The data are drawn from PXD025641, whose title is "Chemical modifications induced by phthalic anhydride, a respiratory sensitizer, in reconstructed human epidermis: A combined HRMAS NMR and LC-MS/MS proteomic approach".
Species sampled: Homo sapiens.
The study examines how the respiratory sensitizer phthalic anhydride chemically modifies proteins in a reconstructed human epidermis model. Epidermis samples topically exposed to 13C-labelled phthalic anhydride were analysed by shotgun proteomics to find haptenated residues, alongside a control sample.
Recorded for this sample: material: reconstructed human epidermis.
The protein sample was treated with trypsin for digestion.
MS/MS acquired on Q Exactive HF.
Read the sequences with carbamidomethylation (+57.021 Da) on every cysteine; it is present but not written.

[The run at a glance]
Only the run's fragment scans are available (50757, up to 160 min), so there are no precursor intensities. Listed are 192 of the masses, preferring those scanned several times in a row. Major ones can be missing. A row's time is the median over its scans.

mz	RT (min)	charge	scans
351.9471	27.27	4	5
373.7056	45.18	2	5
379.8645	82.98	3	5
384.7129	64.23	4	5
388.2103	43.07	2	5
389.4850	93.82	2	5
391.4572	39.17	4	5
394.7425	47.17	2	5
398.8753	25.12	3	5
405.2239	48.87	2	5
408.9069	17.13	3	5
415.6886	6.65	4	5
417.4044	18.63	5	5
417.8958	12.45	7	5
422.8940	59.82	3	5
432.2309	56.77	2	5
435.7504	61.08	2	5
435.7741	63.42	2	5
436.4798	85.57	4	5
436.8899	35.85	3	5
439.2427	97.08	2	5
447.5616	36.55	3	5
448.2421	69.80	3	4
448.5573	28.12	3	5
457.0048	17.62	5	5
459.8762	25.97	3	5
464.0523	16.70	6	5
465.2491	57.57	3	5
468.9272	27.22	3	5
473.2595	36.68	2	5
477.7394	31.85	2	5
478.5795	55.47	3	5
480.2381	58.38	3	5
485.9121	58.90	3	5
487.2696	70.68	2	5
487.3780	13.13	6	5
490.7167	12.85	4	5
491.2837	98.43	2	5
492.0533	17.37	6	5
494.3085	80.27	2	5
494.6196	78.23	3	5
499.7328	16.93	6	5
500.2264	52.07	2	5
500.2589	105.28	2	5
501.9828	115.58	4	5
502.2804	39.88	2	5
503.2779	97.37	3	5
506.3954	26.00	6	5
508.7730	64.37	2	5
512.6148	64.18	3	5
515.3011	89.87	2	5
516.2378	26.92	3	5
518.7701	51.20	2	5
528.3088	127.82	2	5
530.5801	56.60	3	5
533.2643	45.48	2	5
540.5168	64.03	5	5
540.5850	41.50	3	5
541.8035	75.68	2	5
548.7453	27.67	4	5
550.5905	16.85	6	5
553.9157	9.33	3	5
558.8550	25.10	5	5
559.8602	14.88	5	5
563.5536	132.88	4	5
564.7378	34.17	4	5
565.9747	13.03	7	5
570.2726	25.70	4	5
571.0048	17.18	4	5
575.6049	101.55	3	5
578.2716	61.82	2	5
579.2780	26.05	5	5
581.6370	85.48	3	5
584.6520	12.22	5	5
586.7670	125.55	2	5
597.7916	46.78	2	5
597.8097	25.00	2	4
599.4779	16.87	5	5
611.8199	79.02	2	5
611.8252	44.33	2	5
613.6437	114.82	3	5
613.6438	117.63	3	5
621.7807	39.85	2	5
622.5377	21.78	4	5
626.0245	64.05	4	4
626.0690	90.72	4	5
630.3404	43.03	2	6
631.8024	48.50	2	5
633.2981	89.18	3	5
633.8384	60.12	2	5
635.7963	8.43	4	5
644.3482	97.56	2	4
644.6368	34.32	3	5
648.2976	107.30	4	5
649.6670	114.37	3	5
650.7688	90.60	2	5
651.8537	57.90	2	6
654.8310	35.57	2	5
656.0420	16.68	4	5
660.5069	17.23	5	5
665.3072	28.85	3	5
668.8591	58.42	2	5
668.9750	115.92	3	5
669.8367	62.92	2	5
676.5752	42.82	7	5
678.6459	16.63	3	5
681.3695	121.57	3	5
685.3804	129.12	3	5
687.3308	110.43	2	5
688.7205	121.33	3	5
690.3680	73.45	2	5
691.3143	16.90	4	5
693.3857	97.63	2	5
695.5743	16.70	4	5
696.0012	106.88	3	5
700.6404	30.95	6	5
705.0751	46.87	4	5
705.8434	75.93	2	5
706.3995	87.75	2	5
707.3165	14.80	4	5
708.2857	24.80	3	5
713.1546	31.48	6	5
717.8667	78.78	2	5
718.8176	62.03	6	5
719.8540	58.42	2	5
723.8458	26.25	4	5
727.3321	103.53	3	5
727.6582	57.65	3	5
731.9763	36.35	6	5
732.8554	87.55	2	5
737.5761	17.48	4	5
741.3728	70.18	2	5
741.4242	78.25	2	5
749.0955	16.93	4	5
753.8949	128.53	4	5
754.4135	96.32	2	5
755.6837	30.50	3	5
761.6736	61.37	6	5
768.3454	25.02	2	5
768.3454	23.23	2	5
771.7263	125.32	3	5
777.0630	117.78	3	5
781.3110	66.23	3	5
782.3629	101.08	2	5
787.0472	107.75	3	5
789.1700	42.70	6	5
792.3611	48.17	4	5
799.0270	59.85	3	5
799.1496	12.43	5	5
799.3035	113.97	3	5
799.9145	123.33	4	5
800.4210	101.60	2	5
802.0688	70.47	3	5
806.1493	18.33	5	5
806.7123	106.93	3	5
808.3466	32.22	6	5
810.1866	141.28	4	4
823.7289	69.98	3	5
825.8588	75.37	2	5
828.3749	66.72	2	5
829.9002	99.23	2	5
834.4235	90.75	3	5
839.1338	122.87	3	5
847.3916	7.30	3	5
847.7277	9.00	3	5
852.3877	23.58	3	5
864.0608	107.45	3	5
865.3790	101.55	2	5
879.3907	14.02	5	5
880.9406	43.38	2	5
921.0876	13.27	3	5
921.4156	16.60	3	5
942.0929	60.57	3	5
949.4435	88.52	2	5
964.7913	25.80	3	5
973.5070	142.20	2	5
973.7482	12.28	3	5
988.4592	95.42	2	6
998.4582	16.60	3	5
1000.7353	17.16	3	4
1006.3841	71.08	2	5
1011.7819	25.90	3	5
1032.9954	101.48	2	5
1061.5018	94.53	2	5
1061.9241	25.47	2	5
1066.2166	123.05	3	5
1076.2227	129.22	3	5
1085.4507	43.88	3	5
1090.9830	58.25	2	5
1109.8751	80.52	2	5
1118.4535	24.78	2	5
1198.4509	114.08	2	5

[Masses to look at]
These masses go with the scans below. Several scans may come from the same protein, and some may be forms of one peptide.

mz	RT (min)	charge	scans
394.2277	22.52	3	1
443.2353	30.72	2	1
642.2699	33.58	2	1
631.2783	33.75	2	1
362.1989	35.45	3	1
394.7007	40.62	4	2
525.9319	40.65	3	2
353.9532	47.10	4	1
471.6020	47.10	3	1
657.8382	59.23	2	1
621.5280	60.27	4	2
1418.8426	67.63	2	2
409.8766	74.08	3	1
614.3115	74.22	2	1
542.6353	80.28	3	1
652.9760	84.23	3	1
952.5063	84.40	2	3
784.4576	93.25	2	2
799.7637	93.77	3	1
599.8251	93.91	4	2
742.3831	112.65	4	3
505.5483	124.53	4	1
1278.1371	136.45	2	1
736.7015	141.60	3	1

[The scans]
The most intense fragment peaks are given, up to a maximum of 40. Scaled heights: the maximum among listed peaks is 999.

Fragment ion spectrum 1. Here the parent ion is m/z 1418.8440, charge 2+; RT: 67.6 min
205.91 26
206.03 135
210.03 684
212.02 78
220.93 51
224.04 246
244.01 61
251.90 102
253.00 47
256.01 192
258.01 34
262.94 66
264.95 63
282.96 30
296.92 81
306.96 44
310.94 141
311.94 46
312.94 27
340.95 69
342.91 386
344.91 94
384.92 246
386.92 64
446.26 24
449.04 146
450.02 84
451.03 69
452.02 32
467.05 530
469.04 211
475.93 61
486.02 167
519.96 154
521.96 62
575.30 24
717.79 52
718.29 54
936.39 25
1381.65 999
Matched peaks: none
Candidate sequences: no peptide assigned

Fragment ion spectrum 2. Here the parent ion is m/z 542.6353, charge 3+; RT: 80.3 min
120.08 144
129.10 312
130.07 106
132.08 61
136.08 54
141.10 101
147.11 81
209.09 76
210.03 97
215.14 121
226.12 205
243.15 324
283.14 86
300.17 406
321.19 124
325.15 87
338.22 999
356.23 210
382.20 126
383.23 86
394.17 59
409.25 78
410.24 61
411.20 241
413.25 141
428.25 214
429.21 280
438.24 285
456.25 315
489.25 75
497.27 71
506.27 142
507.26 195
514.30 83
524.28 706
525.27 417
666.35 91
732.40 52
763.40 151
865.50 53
Matched peaks: 120.08 -> imm. F, 129.10 -> y1-H2O, 130.07 -> y2-NH3^2, 147.11 -> y1, 215.14 -> a2, 382.20 -> y7^2, 666.35 -> y6, 732.40 -> b6-H2O, 763.40 -> y7
Candidate sequences:
#1 ELLHKELPSFVGEK	60%
Source protein: Protein S100-A2 (S100A2, P29034), if the peptide is right

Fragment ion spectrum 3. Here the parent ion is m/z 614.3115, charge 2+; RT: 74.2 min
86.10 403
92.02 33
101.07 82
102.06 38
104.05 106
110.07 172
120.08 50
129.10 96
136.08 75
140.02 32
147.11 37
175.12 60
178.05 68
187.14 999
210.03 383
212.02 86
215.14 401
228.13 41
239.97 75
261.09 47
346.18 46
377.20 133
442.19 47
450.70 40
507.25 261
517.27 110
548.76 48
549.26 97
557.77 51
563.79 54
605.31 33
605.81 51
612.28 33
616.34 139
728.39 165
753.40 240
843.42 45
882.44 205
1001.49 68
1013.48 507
Matched peaks: 86.10 -> imm. L/I, 102.06 -> imm. E, 104.05 -> imm. M, 110.07 -> imm. H, 187.14 -> a2, 215.14 -> b2, 228.13 -> y2-H2O, 261.09 -> internal-ME, 346.18 -> b3, 377.20 -> y6^2, 507.25 -> y8^2, 517.27 -> y4, 548.76 -> b9^2, 563.79 -> y9^2, 605.31 -> p-H2O^2, 612.28 -> b5, 616.34 -> y5, 753.40 -> y6, 882.44 -> y7, 1013.48 -> y8
Candidate sequences:
#1 TIMEHVRDNL	99%
Source protein: Carboxypeptidase A4 (CPA4, Q9UI42)

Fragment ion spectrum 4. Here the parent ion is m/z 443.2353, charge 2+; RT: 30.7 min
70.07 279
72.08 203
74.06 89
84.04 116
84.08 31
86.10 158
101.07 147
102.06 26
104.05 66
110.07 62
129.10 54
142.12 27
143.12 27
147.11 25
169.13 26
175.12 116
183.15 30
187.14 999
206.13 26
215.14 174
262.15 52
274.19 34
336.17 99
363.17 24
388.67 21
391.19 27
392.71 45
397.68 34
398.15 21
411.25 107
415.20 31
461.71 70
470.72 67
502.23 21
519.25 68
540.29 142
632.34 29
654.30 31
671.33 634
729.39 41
Against scan 3, this peptide measures about 342.15 Da lighter. Shared peaks include scan 3's b2. Moved by the same mass: scan 3's y4 to 175.12 (y1 here), y5 to 274.19 (y2 here), y6 to 411.25 (y3 here), y7 to 540.29 (y4 here), y8 to 671.33 (y5 here).
Matched peaks: 72.08 -> imm. V, 74.06 -> a1, 84.04 -> imm. E-H2O, 86.10 -> imm. L/I, 102.06 -> imm. E, 104.05 -> imm. M, 110.07 -> imm. H, 175.12 -> y1, 187.14 -> a2, 215.14 -> b2, 274.19 -> y2, 336.17 -> y5^2, 392.71 -> y6^2, 398.15 -> internal-MEH, 411.25 -> y3, 540.29 -> y4, 654.30 -> y5-NH3, 671.33 -> y5
Candidate sequences:
#1 TIMEHVR	99%
Source protein: Carboxypeptidase A4 (CPA4, Q9UI42)
Likely also present: SRHENTSQVPLQESR/4 at m/z 442.72, with 262.15 -> y2, 391.19 -> y3, 519.25 -> y4, 632.34 -> y5, 729.39 -> y6

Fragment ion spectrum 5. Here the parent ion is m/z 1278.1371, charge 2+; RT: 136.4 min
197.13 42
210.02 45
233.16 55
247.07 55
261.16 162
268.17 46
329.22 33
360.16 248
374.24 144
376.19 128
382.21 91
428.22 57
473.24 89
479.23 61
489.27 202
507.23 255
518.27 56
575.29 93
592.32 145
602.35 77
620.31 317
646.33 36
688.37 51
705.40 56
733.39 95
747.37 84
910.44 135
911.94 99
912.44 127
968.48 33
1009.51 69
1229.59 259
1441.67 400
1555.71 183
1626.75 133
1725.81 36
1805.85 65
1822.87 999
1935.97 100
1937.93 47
Matched peaks: 197.13 -> internal-PV, 233.16 -> internal-IF-CO, 247.07 -> b2, 261.16 -> internal-IF, 268.17 -> internal-PVA, 360.16 -> b3, 374.24 -> internal-IFL, 376.19 -> internal-DIF, 382.21 -> internal-PVAN, 479.23 -> a4, 489.27 -> internal-DIFL, 507.23 -> b4, 518.27 -> y4, 592.32 -> a5, 620.31 -> b5, 646.33 -> y5, 705.40 -> a6, 733.39 -> b6, 747.37 -> y6, 910.44 -> y7, 911.94 -> y16^2, 912.44 -> y16^2 isotope, 968.48 -> y17^2, 1009.51 -> y8, 1229.59 -> y10, 1441.67 -> y12, 1555.71 -> y13, 1626.75 -> y14, 1725.81 -> y15, 1805.85 -> y16-NH3, 1822.87 -> y16, 1935.97 -> y17
Candidate sequences:
#1 MDIFLLPVANPDGYVYTQTQNR	99%
Source protein: Carboxypeptidase A4 (CPA4, Q9UI42)

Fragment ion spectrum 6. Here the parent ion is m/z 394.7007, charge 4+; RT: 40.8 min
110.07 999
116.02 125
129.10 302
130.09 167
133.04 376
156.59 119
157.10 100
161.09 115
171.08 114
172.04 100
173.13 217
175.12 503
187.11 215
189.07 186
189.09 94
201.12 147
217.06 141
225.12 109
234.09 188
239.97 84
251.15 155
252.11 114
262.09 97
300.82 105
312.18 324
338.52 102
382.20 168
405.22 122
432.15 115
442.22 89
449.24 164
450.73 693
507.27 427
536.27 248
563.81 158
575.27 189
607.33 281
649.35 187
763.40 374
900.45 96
Matched peaks: 110.07 -> imm. H, 133.04 -> a1, 156.59 -> y2^2, 161.09 -> internal-TS-CO, 171.08 -> internal-TS-H2O, 173.13 -> internal-SI-CO, 175.12 -> y1, 189.09 -> internal-TS, 201.12 -> internal-SI, 225.12 -> y3^2, 234.09 -> a2, 251.15 -> internal-LH, 252.11 -> internal-HN, 262.09 -> b2, 300.82 -> y7^3, 312.18 -> y2, 338.52 -> y8^3, 382.20 -> y6^2, 405.22 -> y10^3, 432.15 -> b4-H2O, 442.22 -> y7-NH3^2, 449.24 -> y3, 450.73 -> y7^2, 507.27 -> y8^2, 536.27 -> y4, 563.81 -> y9^2, 607.33 -> y10^2, 649.35 -> y5, 763.40 -> y6, 900.45 -> y7
Candidate sequences:
#1 CTTSILHNLSHHR	99%
Source protein: Junction plakoglobin (JUP, P14923)

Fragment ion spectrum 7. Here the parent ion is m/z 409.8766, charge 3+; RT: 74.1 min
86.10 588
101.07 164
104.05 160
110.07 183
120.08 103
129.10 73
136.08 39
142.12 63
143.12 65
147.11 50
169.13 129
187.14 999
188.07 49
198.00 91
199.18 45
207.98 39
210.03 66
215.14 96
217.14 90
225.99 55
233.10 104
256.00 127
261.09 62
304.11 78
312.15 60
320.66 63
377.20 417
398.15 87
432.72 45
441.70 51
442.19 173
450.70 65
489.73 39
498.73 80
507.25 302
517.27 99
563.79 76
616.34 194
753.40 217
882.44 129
The same neutral mass as scan 3, at another charge and at about the same time. The peaks in common include scan 3's b2, y4, y5, y6, y6^2, y7, y8^2 and y9^2.
Matched peaks: 86.10 -> imm. L/I, 104.05 -> imm. M, 110.07 -> imm. H, 187.14 -> a2, 215.14 -> b2, 233.10 -> internal-ME-CO, 261.09 -> internal-ME, 377.20 -> y6^2, 398.15 -> internal-MEH, 432.72 -> y7-H2O^2, 498.73 -> y8-NH3^2, 507.25 -> y8^2, 517.27 -> y4, 563.79 -> y9^2, 616.34 -> y5, 753.40 -> y6, 882.44 -> y7
Candidate sequences:
#1 TIMEHVRDNL	99%
Source protein: Carboxypeptidase A4 (CPA4, Q9UI42)

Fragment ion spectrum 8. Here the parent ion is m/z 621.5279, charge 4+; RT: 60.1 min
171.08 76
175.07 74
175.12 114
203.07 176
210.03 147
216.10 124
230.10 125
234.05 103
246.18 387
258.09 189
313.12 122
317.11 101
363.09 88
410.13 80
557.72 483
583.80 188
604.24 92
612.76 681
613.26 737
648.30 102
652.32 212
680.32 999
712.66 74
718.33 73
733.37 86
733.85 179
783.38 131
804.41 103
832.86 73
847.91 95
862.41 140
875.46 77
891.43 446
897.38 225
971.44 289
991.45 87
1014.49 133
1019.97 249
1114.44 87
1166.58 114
Matched peaks: 175.07 -> internal-SD-CO, 203.07 -> internal-SD, 216.10 -> b3, 230.10 -> internal-PC-CO, 246.18 -> y2, 258.09 -> internal-PC, 313.12 -> b4-H2O, 317.11 -> internal-SDN, 583.80 -> y11^2, 652.32 -> y12^2, 680.32 -> y18^3, 718.33 -> y19^3, 733.85 -> y13^2, 804.41 -> y7, 847.91 -> y15^2, 875.46 -> y8, 891.43 -> y16^2, 971.44 -> y17^2, 1019.97 -> y18^2, 1166.58 -> y11
Candidate sequences:
#1 GASDNPCSEVYHGPHANSEVEVK	99%
Source protein: Carboxypeptidase A4 (CPA4, Q9UI42)

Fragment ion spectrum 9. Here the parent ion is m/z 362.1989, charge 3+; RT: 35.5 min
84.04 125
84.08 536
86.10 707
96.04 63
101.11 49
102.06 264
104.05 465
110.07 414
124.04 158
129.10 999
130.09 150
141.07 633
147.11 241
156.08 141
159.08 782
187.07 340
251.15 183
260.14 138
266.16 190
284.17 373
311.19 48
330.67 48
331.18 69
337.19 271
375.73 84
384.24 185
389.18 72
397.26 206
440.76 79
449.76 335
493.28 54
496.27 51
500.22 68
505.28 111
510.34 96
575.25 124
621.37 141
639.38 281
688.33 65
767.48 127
Matched peaks: 84.04 -> imm. E-H2O, 84.08 -> imm. K-NH3, 86.10 -> imm. L/I, 101.11 -> imm. K, 102.06 -> imm. E, 104.05 -> imm. M, 110.07 -> imm. H, 129.10 -> y1-H2O, 130.09 -> y1-NH3, 147.11 -> y1, 159.08 -> a2, 187.07 -> b2, 251.15 -> internal-LH, 260.14 -> internal-MK, 266.16 -> y2-H2O, 284.17 -> y2, 311.19 -> y5-H2O^2, 375.73 -> y6-NH3^2, 384.24 -> y6^2, 389.18 -> internal-EMK, 397.26 -> y3, 440.76 -> y7-H2O^2, 449.76 -> y7^2, 493.28 -> internal-ELLH, 505.28 -> y8-H2O^2, 510.34 -> y4, 575.25 -> b5, 621.37 -> y5-H2O, 639.38 -> y5, 688.33 -> b6, 767.48 -> y6
Candidate sequences:
#1 GEMKELLHK	99%
Source protein: Protein S100-A2 (S100A2, P29034)

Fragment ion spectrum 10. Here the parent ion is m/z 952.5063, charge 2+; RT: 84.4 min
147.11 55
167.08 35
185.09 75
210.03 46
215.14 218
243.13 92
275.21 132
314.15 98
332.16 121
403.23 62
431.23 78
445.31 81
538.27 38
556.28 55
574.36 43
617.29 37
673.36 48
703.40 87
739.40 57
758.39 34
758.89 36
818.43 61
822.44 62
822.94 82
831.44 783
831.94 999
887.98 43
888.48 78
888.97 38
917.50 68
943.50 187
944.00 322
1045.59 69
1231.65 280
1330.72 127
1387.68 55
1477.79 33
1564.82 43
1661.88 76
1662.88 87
Matched peaks: 147.11 -> y1, 167.08 -> internal-PS-H2O, 185.09 -> internal-PS, 215.14 -> a2, 243.13 -> b2, 275.21 -> y2, 314.15 -> internal-PSF-H2O, 332.16 -> internal-PSF, 431.23 -> internal-PSFV, 445.31 -> y4, 556.28 -> b5-H2O, 574.36 -> y5, 617.29 -> internal-PSFVGE, 673.36 -> b6, 703.40 -> y6, 739.40 -> y13^2, 818.43 -> y7, 822.44 -> y15-H2O^2, 822.94 -> y15-H2O^2 isotope, 831.44 -> y15^2, 831.94 -> y15^2 isotope, 887.98 -> y16^2, 888.48 -> y16^2 isotope, 917.50 -> y8, 943.50 -> p-H2O^2, 944.00 -> p-NH3^2, 1045.59 -> y9, 1231.65 -> y11, 1330.72 -> y12, 1477.79 -> y13, 1564.82 -> y14, 1661.88 -> y15, 1662.88 -> y15 isotope
Candidate sequences:
#1 ELPSFVGEKVDEEGLKK	99%
Source protein: Protein S100-A2 (S100A2, P29034)

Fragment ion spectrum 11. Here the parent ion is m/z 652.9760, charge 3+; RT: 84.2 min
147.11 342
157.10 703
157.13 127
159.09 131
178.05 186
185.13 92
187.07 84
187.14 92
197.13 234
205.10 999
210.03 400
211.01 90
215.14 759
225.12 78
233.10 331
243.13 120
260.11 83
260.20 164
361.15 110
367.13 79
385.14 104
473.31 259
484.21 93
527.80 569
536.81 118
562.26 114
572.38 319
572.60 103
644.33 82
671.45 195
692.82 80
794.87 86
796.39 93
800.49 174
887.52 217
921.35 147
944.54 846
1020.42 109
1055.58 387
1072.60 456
Matched peaks: none
Candidate sequences: no reliable match

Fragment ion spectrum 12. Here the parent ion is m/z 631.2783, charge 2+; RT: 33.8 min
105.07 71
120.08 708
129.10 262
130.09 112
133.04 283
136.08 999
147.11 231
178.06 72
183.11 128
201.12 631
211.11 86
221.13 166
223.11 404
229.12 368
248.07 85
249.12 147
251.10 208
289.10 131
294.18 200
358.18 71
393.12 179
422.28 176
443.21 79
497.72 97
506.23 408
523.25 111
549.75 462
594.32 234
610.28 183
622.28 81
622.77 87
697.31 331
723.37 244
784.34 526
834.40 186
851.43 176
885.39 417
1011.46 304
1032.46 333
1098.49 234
Matched peaks: 120.08 -> imm. F, 129.10 -> y1-H2O, 130.09 -> y1-NH3, 133.04 -> imm. C(cam), 136.08 -> imm. Y, 147.11 -> y1, 223.11 -> a2, 248.07 -> internal-SC, 251.10 -> b2, 289.10 -> internal-CQ, 294.18 -> y2, 393.12 -> b3-H2O, 422.28 -> y3, 497.72 -> y8-NH3^2, 506.23 -> y8^2, 549.75 -> y9^2, 594.32 -> y5, 622.28 -> p-H2O^2, 622.77 -> p-NH3^2, 723.37 -> y6, 834.40 -> y7-NH3, 851.43 -> y7, 1011.46 -> y8, 1098.49 -> y9
Candidate sequences:
#1 YSCQEGDKFK	99%
Source protein: Protein S100-A2 (S100A2, P29034)
Likely also present: EVFTSSSSSSSR/2 at m/z 630.79, with 229.12 -> b2, 523.25 -> y5, 610.28 -> y6, 697.31 -> y7, 784.34 -> y8, 885.39 -> y9, 1032.46 -> y10

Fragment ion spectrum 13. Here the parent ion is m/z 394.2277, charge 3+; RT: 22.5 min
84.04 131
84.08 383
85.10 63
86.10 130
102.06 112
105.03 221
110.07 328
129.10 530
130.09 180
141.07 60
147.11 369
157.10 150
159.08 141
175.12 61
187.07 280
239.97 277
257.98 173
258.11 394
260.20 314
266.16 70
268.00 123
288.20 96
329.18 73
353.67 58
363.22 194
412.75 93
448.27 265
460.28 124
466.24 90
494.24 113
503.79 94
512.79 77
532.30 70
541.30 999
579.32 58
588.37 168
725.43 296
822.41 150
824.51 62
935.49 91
Matched peaks: 84.04 -> imm. E-H2O, 84.08 -> imm. K-NH3, 86.10 -> imm. L/I, 102.06 -> imm. E, 110.07 -> imm. H, 129.10 -> a2, 130.09 -> y1-NH3, 147.11 -> y1, 157.10 -> b2, 159.08 -> internal-GE-CO, 187.07 -> internal-GE, 258.11 -> internal-GEA, 260.20 -> y2, 266.16 -> internal-HK, 329.18 -> internal-KAE, 363.22 -> y6^2, 412.75 -> y7^2, 448.27 -> y8^2, 460.28 -> y4, 466.24 -> internal-HKAE, 503.79 -> y9-H2O^2, 512.79 -> y9^2, 532.30 -> y10-H2O^2, 541.30 -> y10^2, 588.37 -> y5, 725.43 -> y6
Candidate sequences:
#1 VGEAVHKAELK	99%
Source protein: Serpin A12 (SERPINA12, Q8IW75)

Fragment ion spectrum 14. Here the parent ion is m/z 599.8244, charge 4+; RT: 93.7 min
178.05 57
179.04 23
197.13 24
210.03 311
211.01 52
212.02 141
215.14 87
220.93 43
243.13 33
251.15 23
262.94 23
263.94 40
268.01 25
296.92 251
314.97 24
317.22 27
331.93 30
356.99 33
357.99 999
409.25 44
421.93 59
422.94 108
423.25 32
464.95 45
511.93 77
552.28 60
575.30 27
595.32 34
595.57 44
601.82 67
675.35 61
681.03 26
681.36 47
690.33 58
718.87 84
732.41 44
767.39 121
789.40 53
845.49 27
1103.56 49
Matched peaks: 215.14 -> a2, 243.13 -> b2, 317.22 -> y3, 423.25 -> b7-H2O^2, 511.93 -> y14^3, 552.28 -> y10^2, 575.30 -> y5, 595.32 -> p-H2O^4, 595.57 -> p-NH3^4, 601.82 -> y11^2, 675.35 -> y12^2, 681.03 -> y18^3, 681.36 -> y18^3 isotope, 690.33 -> y6, 718.87 -> y13^2, 732.41 -> b6-H2O, 767.39 -> y14^2, 789.40 -> y7, 845.49 -> b7-H2O, 1103.56 -> y10
Candidate sequences:
#1 ELLHKELPSFVGEKVDEEGLK	99%
Source protein: Protein S100-A2 (S100A2, P29034)

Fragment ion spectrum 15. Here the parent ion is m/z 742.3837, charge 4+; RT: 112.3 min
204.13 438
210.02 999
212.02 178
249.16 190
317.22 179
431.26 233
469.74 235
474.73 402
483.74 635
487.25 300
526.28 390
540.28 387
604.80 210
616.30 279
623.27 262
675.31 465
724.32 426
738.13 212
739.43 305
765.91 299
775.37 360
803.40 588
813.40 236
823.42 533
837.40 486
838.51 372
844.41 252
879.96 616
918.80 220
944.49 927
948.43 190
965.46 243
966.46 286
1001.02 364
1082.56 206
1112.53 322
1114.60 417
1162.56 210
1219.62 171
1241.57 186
Matched peaks: none
Candidate sequences: unknown

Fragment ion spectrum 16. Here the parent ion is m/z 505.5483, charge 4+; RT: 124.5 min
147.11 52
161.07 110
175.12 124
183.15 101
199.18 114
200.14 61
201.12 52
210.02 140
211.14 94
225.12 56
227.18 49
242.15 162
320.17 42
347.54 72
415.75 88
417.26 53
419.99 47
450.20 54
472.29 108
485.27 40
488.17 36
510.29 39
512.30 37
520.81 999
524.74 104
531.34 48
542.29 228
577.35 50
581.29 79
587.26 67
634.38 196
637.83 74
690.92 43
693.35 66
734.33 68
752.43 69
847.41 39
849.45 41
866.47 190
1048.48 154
Matched peaks: 175.12 -> y1, 183.15 -> internal-PL-CO, 199.18 -> internal-LL-CO, 201.12 -> internal-VT, 211.14 -> internal-PL, 227.18 -> internal-LL, 320.17 -> b7^2, 347.54 -> y9^3, 415.75 -> y7^2, 472.29 -> y8^2, 485.27 -> b5, 510.29 -> internal-PLLAD, 520.81 -> y9^2, 531.34 -> y4, 542.29 -> b6, 577.35 -> y10^2, 634.38 -> y11^2, 690.92 -> y12^2, 752.43 -> b8, 849.45 -> b9-NH3, 866.47 -> b9
Candidate sequences:
#1 KEGGLGPLNIPLLADVTRR	99%
Source protein: Peroxiredoxin-2 (PRDX2, P32119)

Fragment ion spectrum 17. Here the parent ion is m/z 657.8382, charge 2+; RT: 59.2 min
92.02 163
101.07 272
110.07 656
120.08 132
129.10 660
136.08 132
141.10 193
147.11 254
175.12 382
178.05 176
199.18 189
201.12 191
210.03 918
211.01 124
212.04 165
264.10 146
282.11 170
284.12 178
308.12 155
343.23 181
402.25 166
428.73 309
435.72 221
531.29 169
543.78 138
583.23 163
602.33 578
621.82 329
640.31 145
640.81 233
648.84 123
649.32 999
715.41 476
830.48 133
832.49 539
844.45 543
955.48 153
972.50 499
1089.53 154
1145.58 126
Matched peaks: 141.10 -> a2, 175.12 -> y1, 284.12 -> b3, 621.82 -> y11^2, 648.84 -> p-NH3^2, 830.48 -> y7, 1145.58 -> y10
Candidate sequences:
#1 APDAEELDKVAR via the M+1 peak	70%
Source protein: Carboxypeptidase A4 (CPA4, Q9UI42), if the peptide is right

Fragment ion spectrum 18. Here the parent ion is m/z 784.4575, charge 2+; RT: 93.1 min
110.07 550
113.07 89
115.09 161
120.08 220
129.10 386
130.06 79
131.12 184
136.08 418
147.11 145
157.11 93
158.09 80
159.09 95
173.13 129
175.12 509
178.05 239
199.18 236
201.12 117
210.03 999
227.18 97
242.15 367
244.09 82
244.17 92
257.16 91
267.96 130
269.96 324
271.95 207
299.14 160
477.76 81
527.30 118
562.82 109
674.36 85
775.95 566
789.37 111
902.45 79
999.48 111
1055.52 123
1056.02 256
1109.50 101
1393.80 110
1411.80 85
Matched peaks: 157.11 -> y1-H2O, 158.09 -> y1-NH3, 175.12 -> y1, 242.15 -> internal-VAA, 257.16 -> y2-NH3, 477.76 -> b9^2, 527.30 -> b10^2, 562.82 -> b11^2, 775.95 -> p-NH3^2, 1393.80 -> b14, 1411.80 -> y14
Candidate sequences:
#1 RALMGSPQLVAAVVR	90%
Source protein: Junction plakoglobin (JUP, P14923)

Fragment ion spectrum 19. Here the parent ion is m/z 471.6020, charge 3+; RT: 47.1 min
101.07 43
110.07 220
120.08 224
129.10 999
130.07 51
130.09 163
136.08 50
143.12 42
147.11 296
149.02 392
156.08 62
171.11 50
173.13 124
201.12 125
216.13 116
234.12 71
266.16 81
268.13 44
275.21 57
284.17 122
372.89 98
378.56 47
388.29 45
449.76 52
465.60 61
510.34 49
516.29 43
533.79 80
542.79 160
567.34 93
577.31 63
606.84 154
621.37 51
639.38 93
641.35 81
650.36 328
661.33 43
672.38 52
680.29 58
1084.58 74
Relative to scan 9, the neutral mass is about 328.21 Da heavier. The peaks in common include that scan's y1, y2, y4, y5 and y7^2.
Matched peaks: 110.07 -> imm. H, 129.10 -> y1-H2O, 130.09 -> y1-NH3, 147.11 -> y1, 173.13 -> a2, 201.12 -> b2, 216.13 -> internal-SK, 266.16 -> y2-H2O, 284.17 -> y2, 449.76 -> y7^2, 465.60 -> p-H2O^3, 510.34 -> y4, 533.79 -> y9-H2O^2, 542.79 -> y9^2, 606.84 -> y10^2, 621.37 -> y5-H2O, 639.38 -> y5, 641.35 -> y11-H2O^2, 650.36 -> y11^2, 1084.58 -> y9
Candidate sequences:
#1 LSKGEMKELLHK	99%
Source protein: Protein S100-A2 (S100A2, P29034)

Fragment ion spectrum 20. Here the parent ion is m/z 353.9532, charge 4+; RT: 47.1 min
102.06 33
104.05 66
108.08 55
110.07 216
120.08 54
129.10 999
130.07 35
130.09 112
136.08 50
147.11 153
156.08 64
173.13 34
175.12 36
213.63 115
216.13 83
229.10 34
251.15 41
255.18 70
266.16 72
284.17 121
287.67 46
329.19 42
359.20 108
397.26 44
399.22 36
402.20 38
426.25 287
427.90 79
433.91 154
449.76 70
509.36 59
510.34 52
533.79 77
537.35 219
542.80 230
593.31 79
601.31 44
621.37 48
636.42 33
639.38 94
Same neutral mass as scan 19, at another charge and at about the same time. Recurring here: scan 19's y1, y2, y4, y5, y7^2 and y9^2.
Matched peaks: 102.06 -> imm. E, 104.05 -> imm. M, 110.07 -> imm. H, 129.10 -> y1-H2O, 130.09 -> y1-NH3, 147.11 -> y1, 173.13 -> a2, 266.16 -> y2-H2O, 284.17 -> y2, 397.26 -> y3, 402.20 -> internal-SKGE, 433.91 -> y11^3, 449.76 -> y7^2, 510.34 -> y4, 533.79 -> y9-H2O^2, 542.80 -> y9^2, 621.37 -> y5-H2O, 639.38 -> y5
Candidate sequences:
#1 LSKGEMKELLHK	99%
Source protein: Protein S100-A2 (S100A2, P29034)

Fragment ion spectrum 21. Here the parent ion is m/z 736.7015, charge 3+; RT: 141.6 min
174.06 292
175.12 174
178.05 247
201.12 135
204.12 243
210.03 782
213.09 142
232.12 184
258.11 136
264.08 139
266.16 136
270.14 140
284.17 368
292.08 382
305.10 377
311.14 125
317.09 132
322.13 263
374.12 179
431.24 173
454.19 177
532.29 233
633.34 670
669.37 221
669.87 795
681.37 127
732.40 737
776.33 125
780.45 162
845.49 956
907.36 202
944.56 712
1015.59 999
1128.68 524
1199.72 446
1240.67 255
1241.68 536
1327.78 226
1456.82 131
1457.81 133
Matched peaks: 174.06 -> b1, 201.12 -> internal-SL, 258.11 -> internal-EQ, 264.08 -> internal-MC-CO, 266.16 -> y2-H2O, 284.17 -> y2, 292.08 -> internal-MC, 305.10 -> b2, 431.24 -> y3, 532.29 -> y4, 633.34 -> y5, 732.40 -> y6, 845.49 -> y7, 944.56 -> y8, 1015.59 -> y9, 1128.68 -> y10, 1199.72 -> y11, 1327.78 -> y12, 1456.82 -> y13, 1457.81 -> y13 isotope
Candidate sequences:
#1 [+42.0106]-MMCSSLEQALAVLVTTFHK	99%
Source protein: Protein S100-A2 (S100A2, P29034)

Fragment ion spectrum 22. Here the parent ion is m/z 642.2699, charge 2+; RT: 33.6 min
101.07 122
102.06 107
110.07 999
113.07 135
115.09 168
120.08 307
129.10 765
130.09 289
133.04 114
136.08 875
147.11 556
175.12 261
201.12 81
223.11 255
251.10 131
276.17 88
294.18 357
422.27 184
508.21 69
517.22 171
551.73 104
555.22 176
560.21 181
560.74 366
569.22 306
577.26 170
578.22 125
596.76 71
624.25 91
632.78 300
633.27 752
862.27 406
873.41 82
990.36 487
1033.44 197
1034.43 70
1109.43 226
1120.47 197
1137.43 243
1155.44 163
Against scan 12, this peptide measures about 21.98 Da heavier. Recurring here: that scan's b2, y1, y2 and y3. Moved by the same mass, divided by the ion's charge: scan 12's y7 to 873.41, y8 to 1033.44, y8^2 to 517.22, y9 to 1120.47, y9^2 to 560.74.
Matched peaks: 101.07 -> imm. Q, 120.08 -> imm. F, 129.10 -> y1-H2O, 130.09 -> y1-NH3, 133.04 -> imm. C(cam), 136.08 -> imm. Y, 147.11 -> y1, 223.11 -> a2, 251.10 -> b2, 276.17 -> y2-H2O, 294.18 -> y2, 422.27 -> y3, 508.21 -> y8-H2O^2, 517.22 -> y8^2, 551.73 -> y9-H2O^2, 560.21 -> b9-H2O^2, 560.74 -> y9^2, 569.22 -> b9^2, 633.27 -> p-H2O^2, 862.27 -> b7, 873.41 -> y7, 990.36 -> b8, 1033.44 -> y8, 1109.43 -> a9, 1120.47 -> y9, 1137.43 -> b9
Candidate sequences:
#1 YSCQEGDKFK and a sodium ion in place of a proton (+21.982 Da), position not fixed by the fragments	90%
Source protein: Protein S100-A2 (S100A2, P29034)

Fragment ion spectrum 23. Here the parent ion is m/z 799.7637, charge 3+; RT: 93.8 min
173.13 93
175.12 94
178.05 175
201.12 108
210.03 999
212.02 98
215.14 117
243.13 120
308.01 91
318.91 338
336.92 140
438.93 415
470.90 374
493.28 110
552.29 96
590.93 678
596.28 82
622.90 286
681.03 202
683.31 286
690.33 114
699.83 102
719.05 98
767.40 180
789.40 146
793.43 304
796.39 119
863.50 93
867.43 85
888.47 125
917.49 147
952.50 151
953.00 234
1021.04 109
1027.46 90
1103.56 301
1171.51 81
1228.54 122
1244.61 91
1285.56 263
Matched peaks: 215.14 -> a2, 243.13 -> b2, 493.28 -> b4, 552.29 -> y10^2, 681.03 -> y18^3, 690.33 -> y6, 767.40 -> y14^2, 789.40 -> y7, 793.43 -> p-H2O^3, 863.50 -> b7, 888.47 -> y16^2, 917.49 -> y8, 952.50 -> y17^2, 953.00 -> y17^2 isotope, 1021.04 -> y18^2, 1103.56 -> y10
Candidate sequences:
#1 ELLHKELPSFVGEKVDEEGLK via the M+1 peak	90%
Source protein: Protein S100-A2 (S100A2, P29034)

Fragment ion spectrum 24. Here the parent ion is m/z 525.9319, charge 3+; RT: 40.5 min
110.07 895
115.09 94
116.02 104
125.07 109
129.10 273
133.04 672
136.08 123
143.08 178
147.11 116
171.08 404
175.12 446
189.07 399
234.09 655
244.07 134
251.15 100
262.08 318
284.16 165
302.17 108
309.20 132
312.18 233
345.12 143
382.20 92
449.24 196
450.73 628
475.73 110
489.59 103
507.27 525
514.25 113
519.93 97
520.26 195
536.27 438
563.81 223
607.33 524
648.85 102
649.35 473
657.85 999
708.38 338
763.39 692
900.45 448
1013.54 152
The same neutral mass as scan 6, in a different charge state and at about the same time. The peaks in common include scan 6's y5, y6, y6^2, y7, y7^2, y8^2, y9^2 and y10^2.
Matched peaks: 110.07 -> imm. H, 133.04 -> a1, 175.12 -> y1, 234.09 -> a2, 244.07 -> b2-H2O, 251.15 -> internal-LH, 262.08 -> b2, 284.16 -> internal-TSI-H2O, 302.17 -> internal-TSI, 312.18 -> y2, 345.12 -> b3-H2O, 382.20 -> y6^2, 449.24 -> y3, 450.73 -> y7^2, 507.27 -> y8^2, 519.93 -> p-H2O^3, 520.26 -> p-NH3^3, 536.27 -> y4, 563.81 -> y9^2, 607.33 -> y10^2, 648.85 -> y11-H2O^2, 649.35 -> y5, 657.85 -> y11^2, 708.38 -> y12^2, 763.39 -> y6, 900.45 -> y7, 1013.54 -> y8
Candidate sequences:
#1 CTTSILHNLSHHR	99%
Source protein: Junction plakoglobin (JUP, P14923)

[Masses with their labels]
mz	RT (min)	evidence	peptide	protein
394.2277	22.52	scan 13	VGEAVHKAELK	SERPINA12
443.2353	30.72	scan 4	TIMEHVR	CPA4
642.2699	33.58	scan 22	YSCQEGDKFK with a sodium ion in place of a proton (+21.982 Da); the site is not settled	S100A2
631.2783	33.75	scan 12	YSCQEGDKFK	S100A2
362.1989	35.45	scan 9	GEMKELLHK	S100A2
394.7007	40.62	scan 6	CTTSILHNLSHHR	JUP
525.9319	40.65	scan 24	CTTSILHNLSHHR	JUP
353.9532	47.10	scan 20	LSKGEMKELLHK	S100A2
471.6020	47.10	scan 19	LSKGEMKELLHK	S100A2
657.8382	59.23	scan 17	APDAEELDKVAR via the M+1 peak (uncertain)	CPA4, if the peptide is right
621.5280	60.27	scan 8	GASDNPCSEVYHGPHANSEVEVK	CPA4
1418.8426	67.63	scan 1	unknown	-
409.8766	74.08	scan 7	TIMEHVRDNL	CPA4
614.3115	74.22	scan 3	TIMEHVRDNL	CPA4
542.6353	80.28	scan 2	ELLHKELPSFVGEK (uncertain)	S100A2, if the peptide is right
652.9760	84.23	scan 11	unknown	-
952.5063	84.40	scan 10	ELPSFVGEKVDEEGLKK	S100A2
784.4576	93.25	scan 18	RALMGSPQLVAAVVR	JUP
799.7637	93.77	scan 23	ELLHKELPSFVGEKVDEEGLK via the M+1 peak	S100A2
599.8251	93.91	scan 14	ELLHKELPSFVGEKVDEEGLK	S100A2
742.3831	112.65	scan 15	unknown	-
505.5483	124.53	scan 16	KEGGLGPLNIPLLADVTRR	PRDX2
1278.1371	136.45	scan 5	MDIFLLPVANPDGYVYTQTQNR	CPA4
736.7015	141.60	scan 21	[+42.0106]-MMCSSLEQALAVLVTTFHK	S100A2

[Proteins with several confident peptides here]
- Scans 3, 4, 5, 7 and 8: 4 peptides of Carboxypeptidase A4 (CPA4, Q9UI42). These scans cover residues 215-236, 267-289 and 411-420 of its 421 residues. Scan 17 may belong here too.
- Scans 6, 18 and 24: 2 peptides of Junction plakoglobin (JUP, P14923). These scans cover residues 177-191 and 204-216 of its 745 residues.
- Scans 9, 10, 12, 14, 19, 20, 21, 22 and 23: 6 peptides of Protein S100-A2 (S100A2, P29034). These scans cover residues 1-58 of its 98 residues. Scan 2 may belong here too.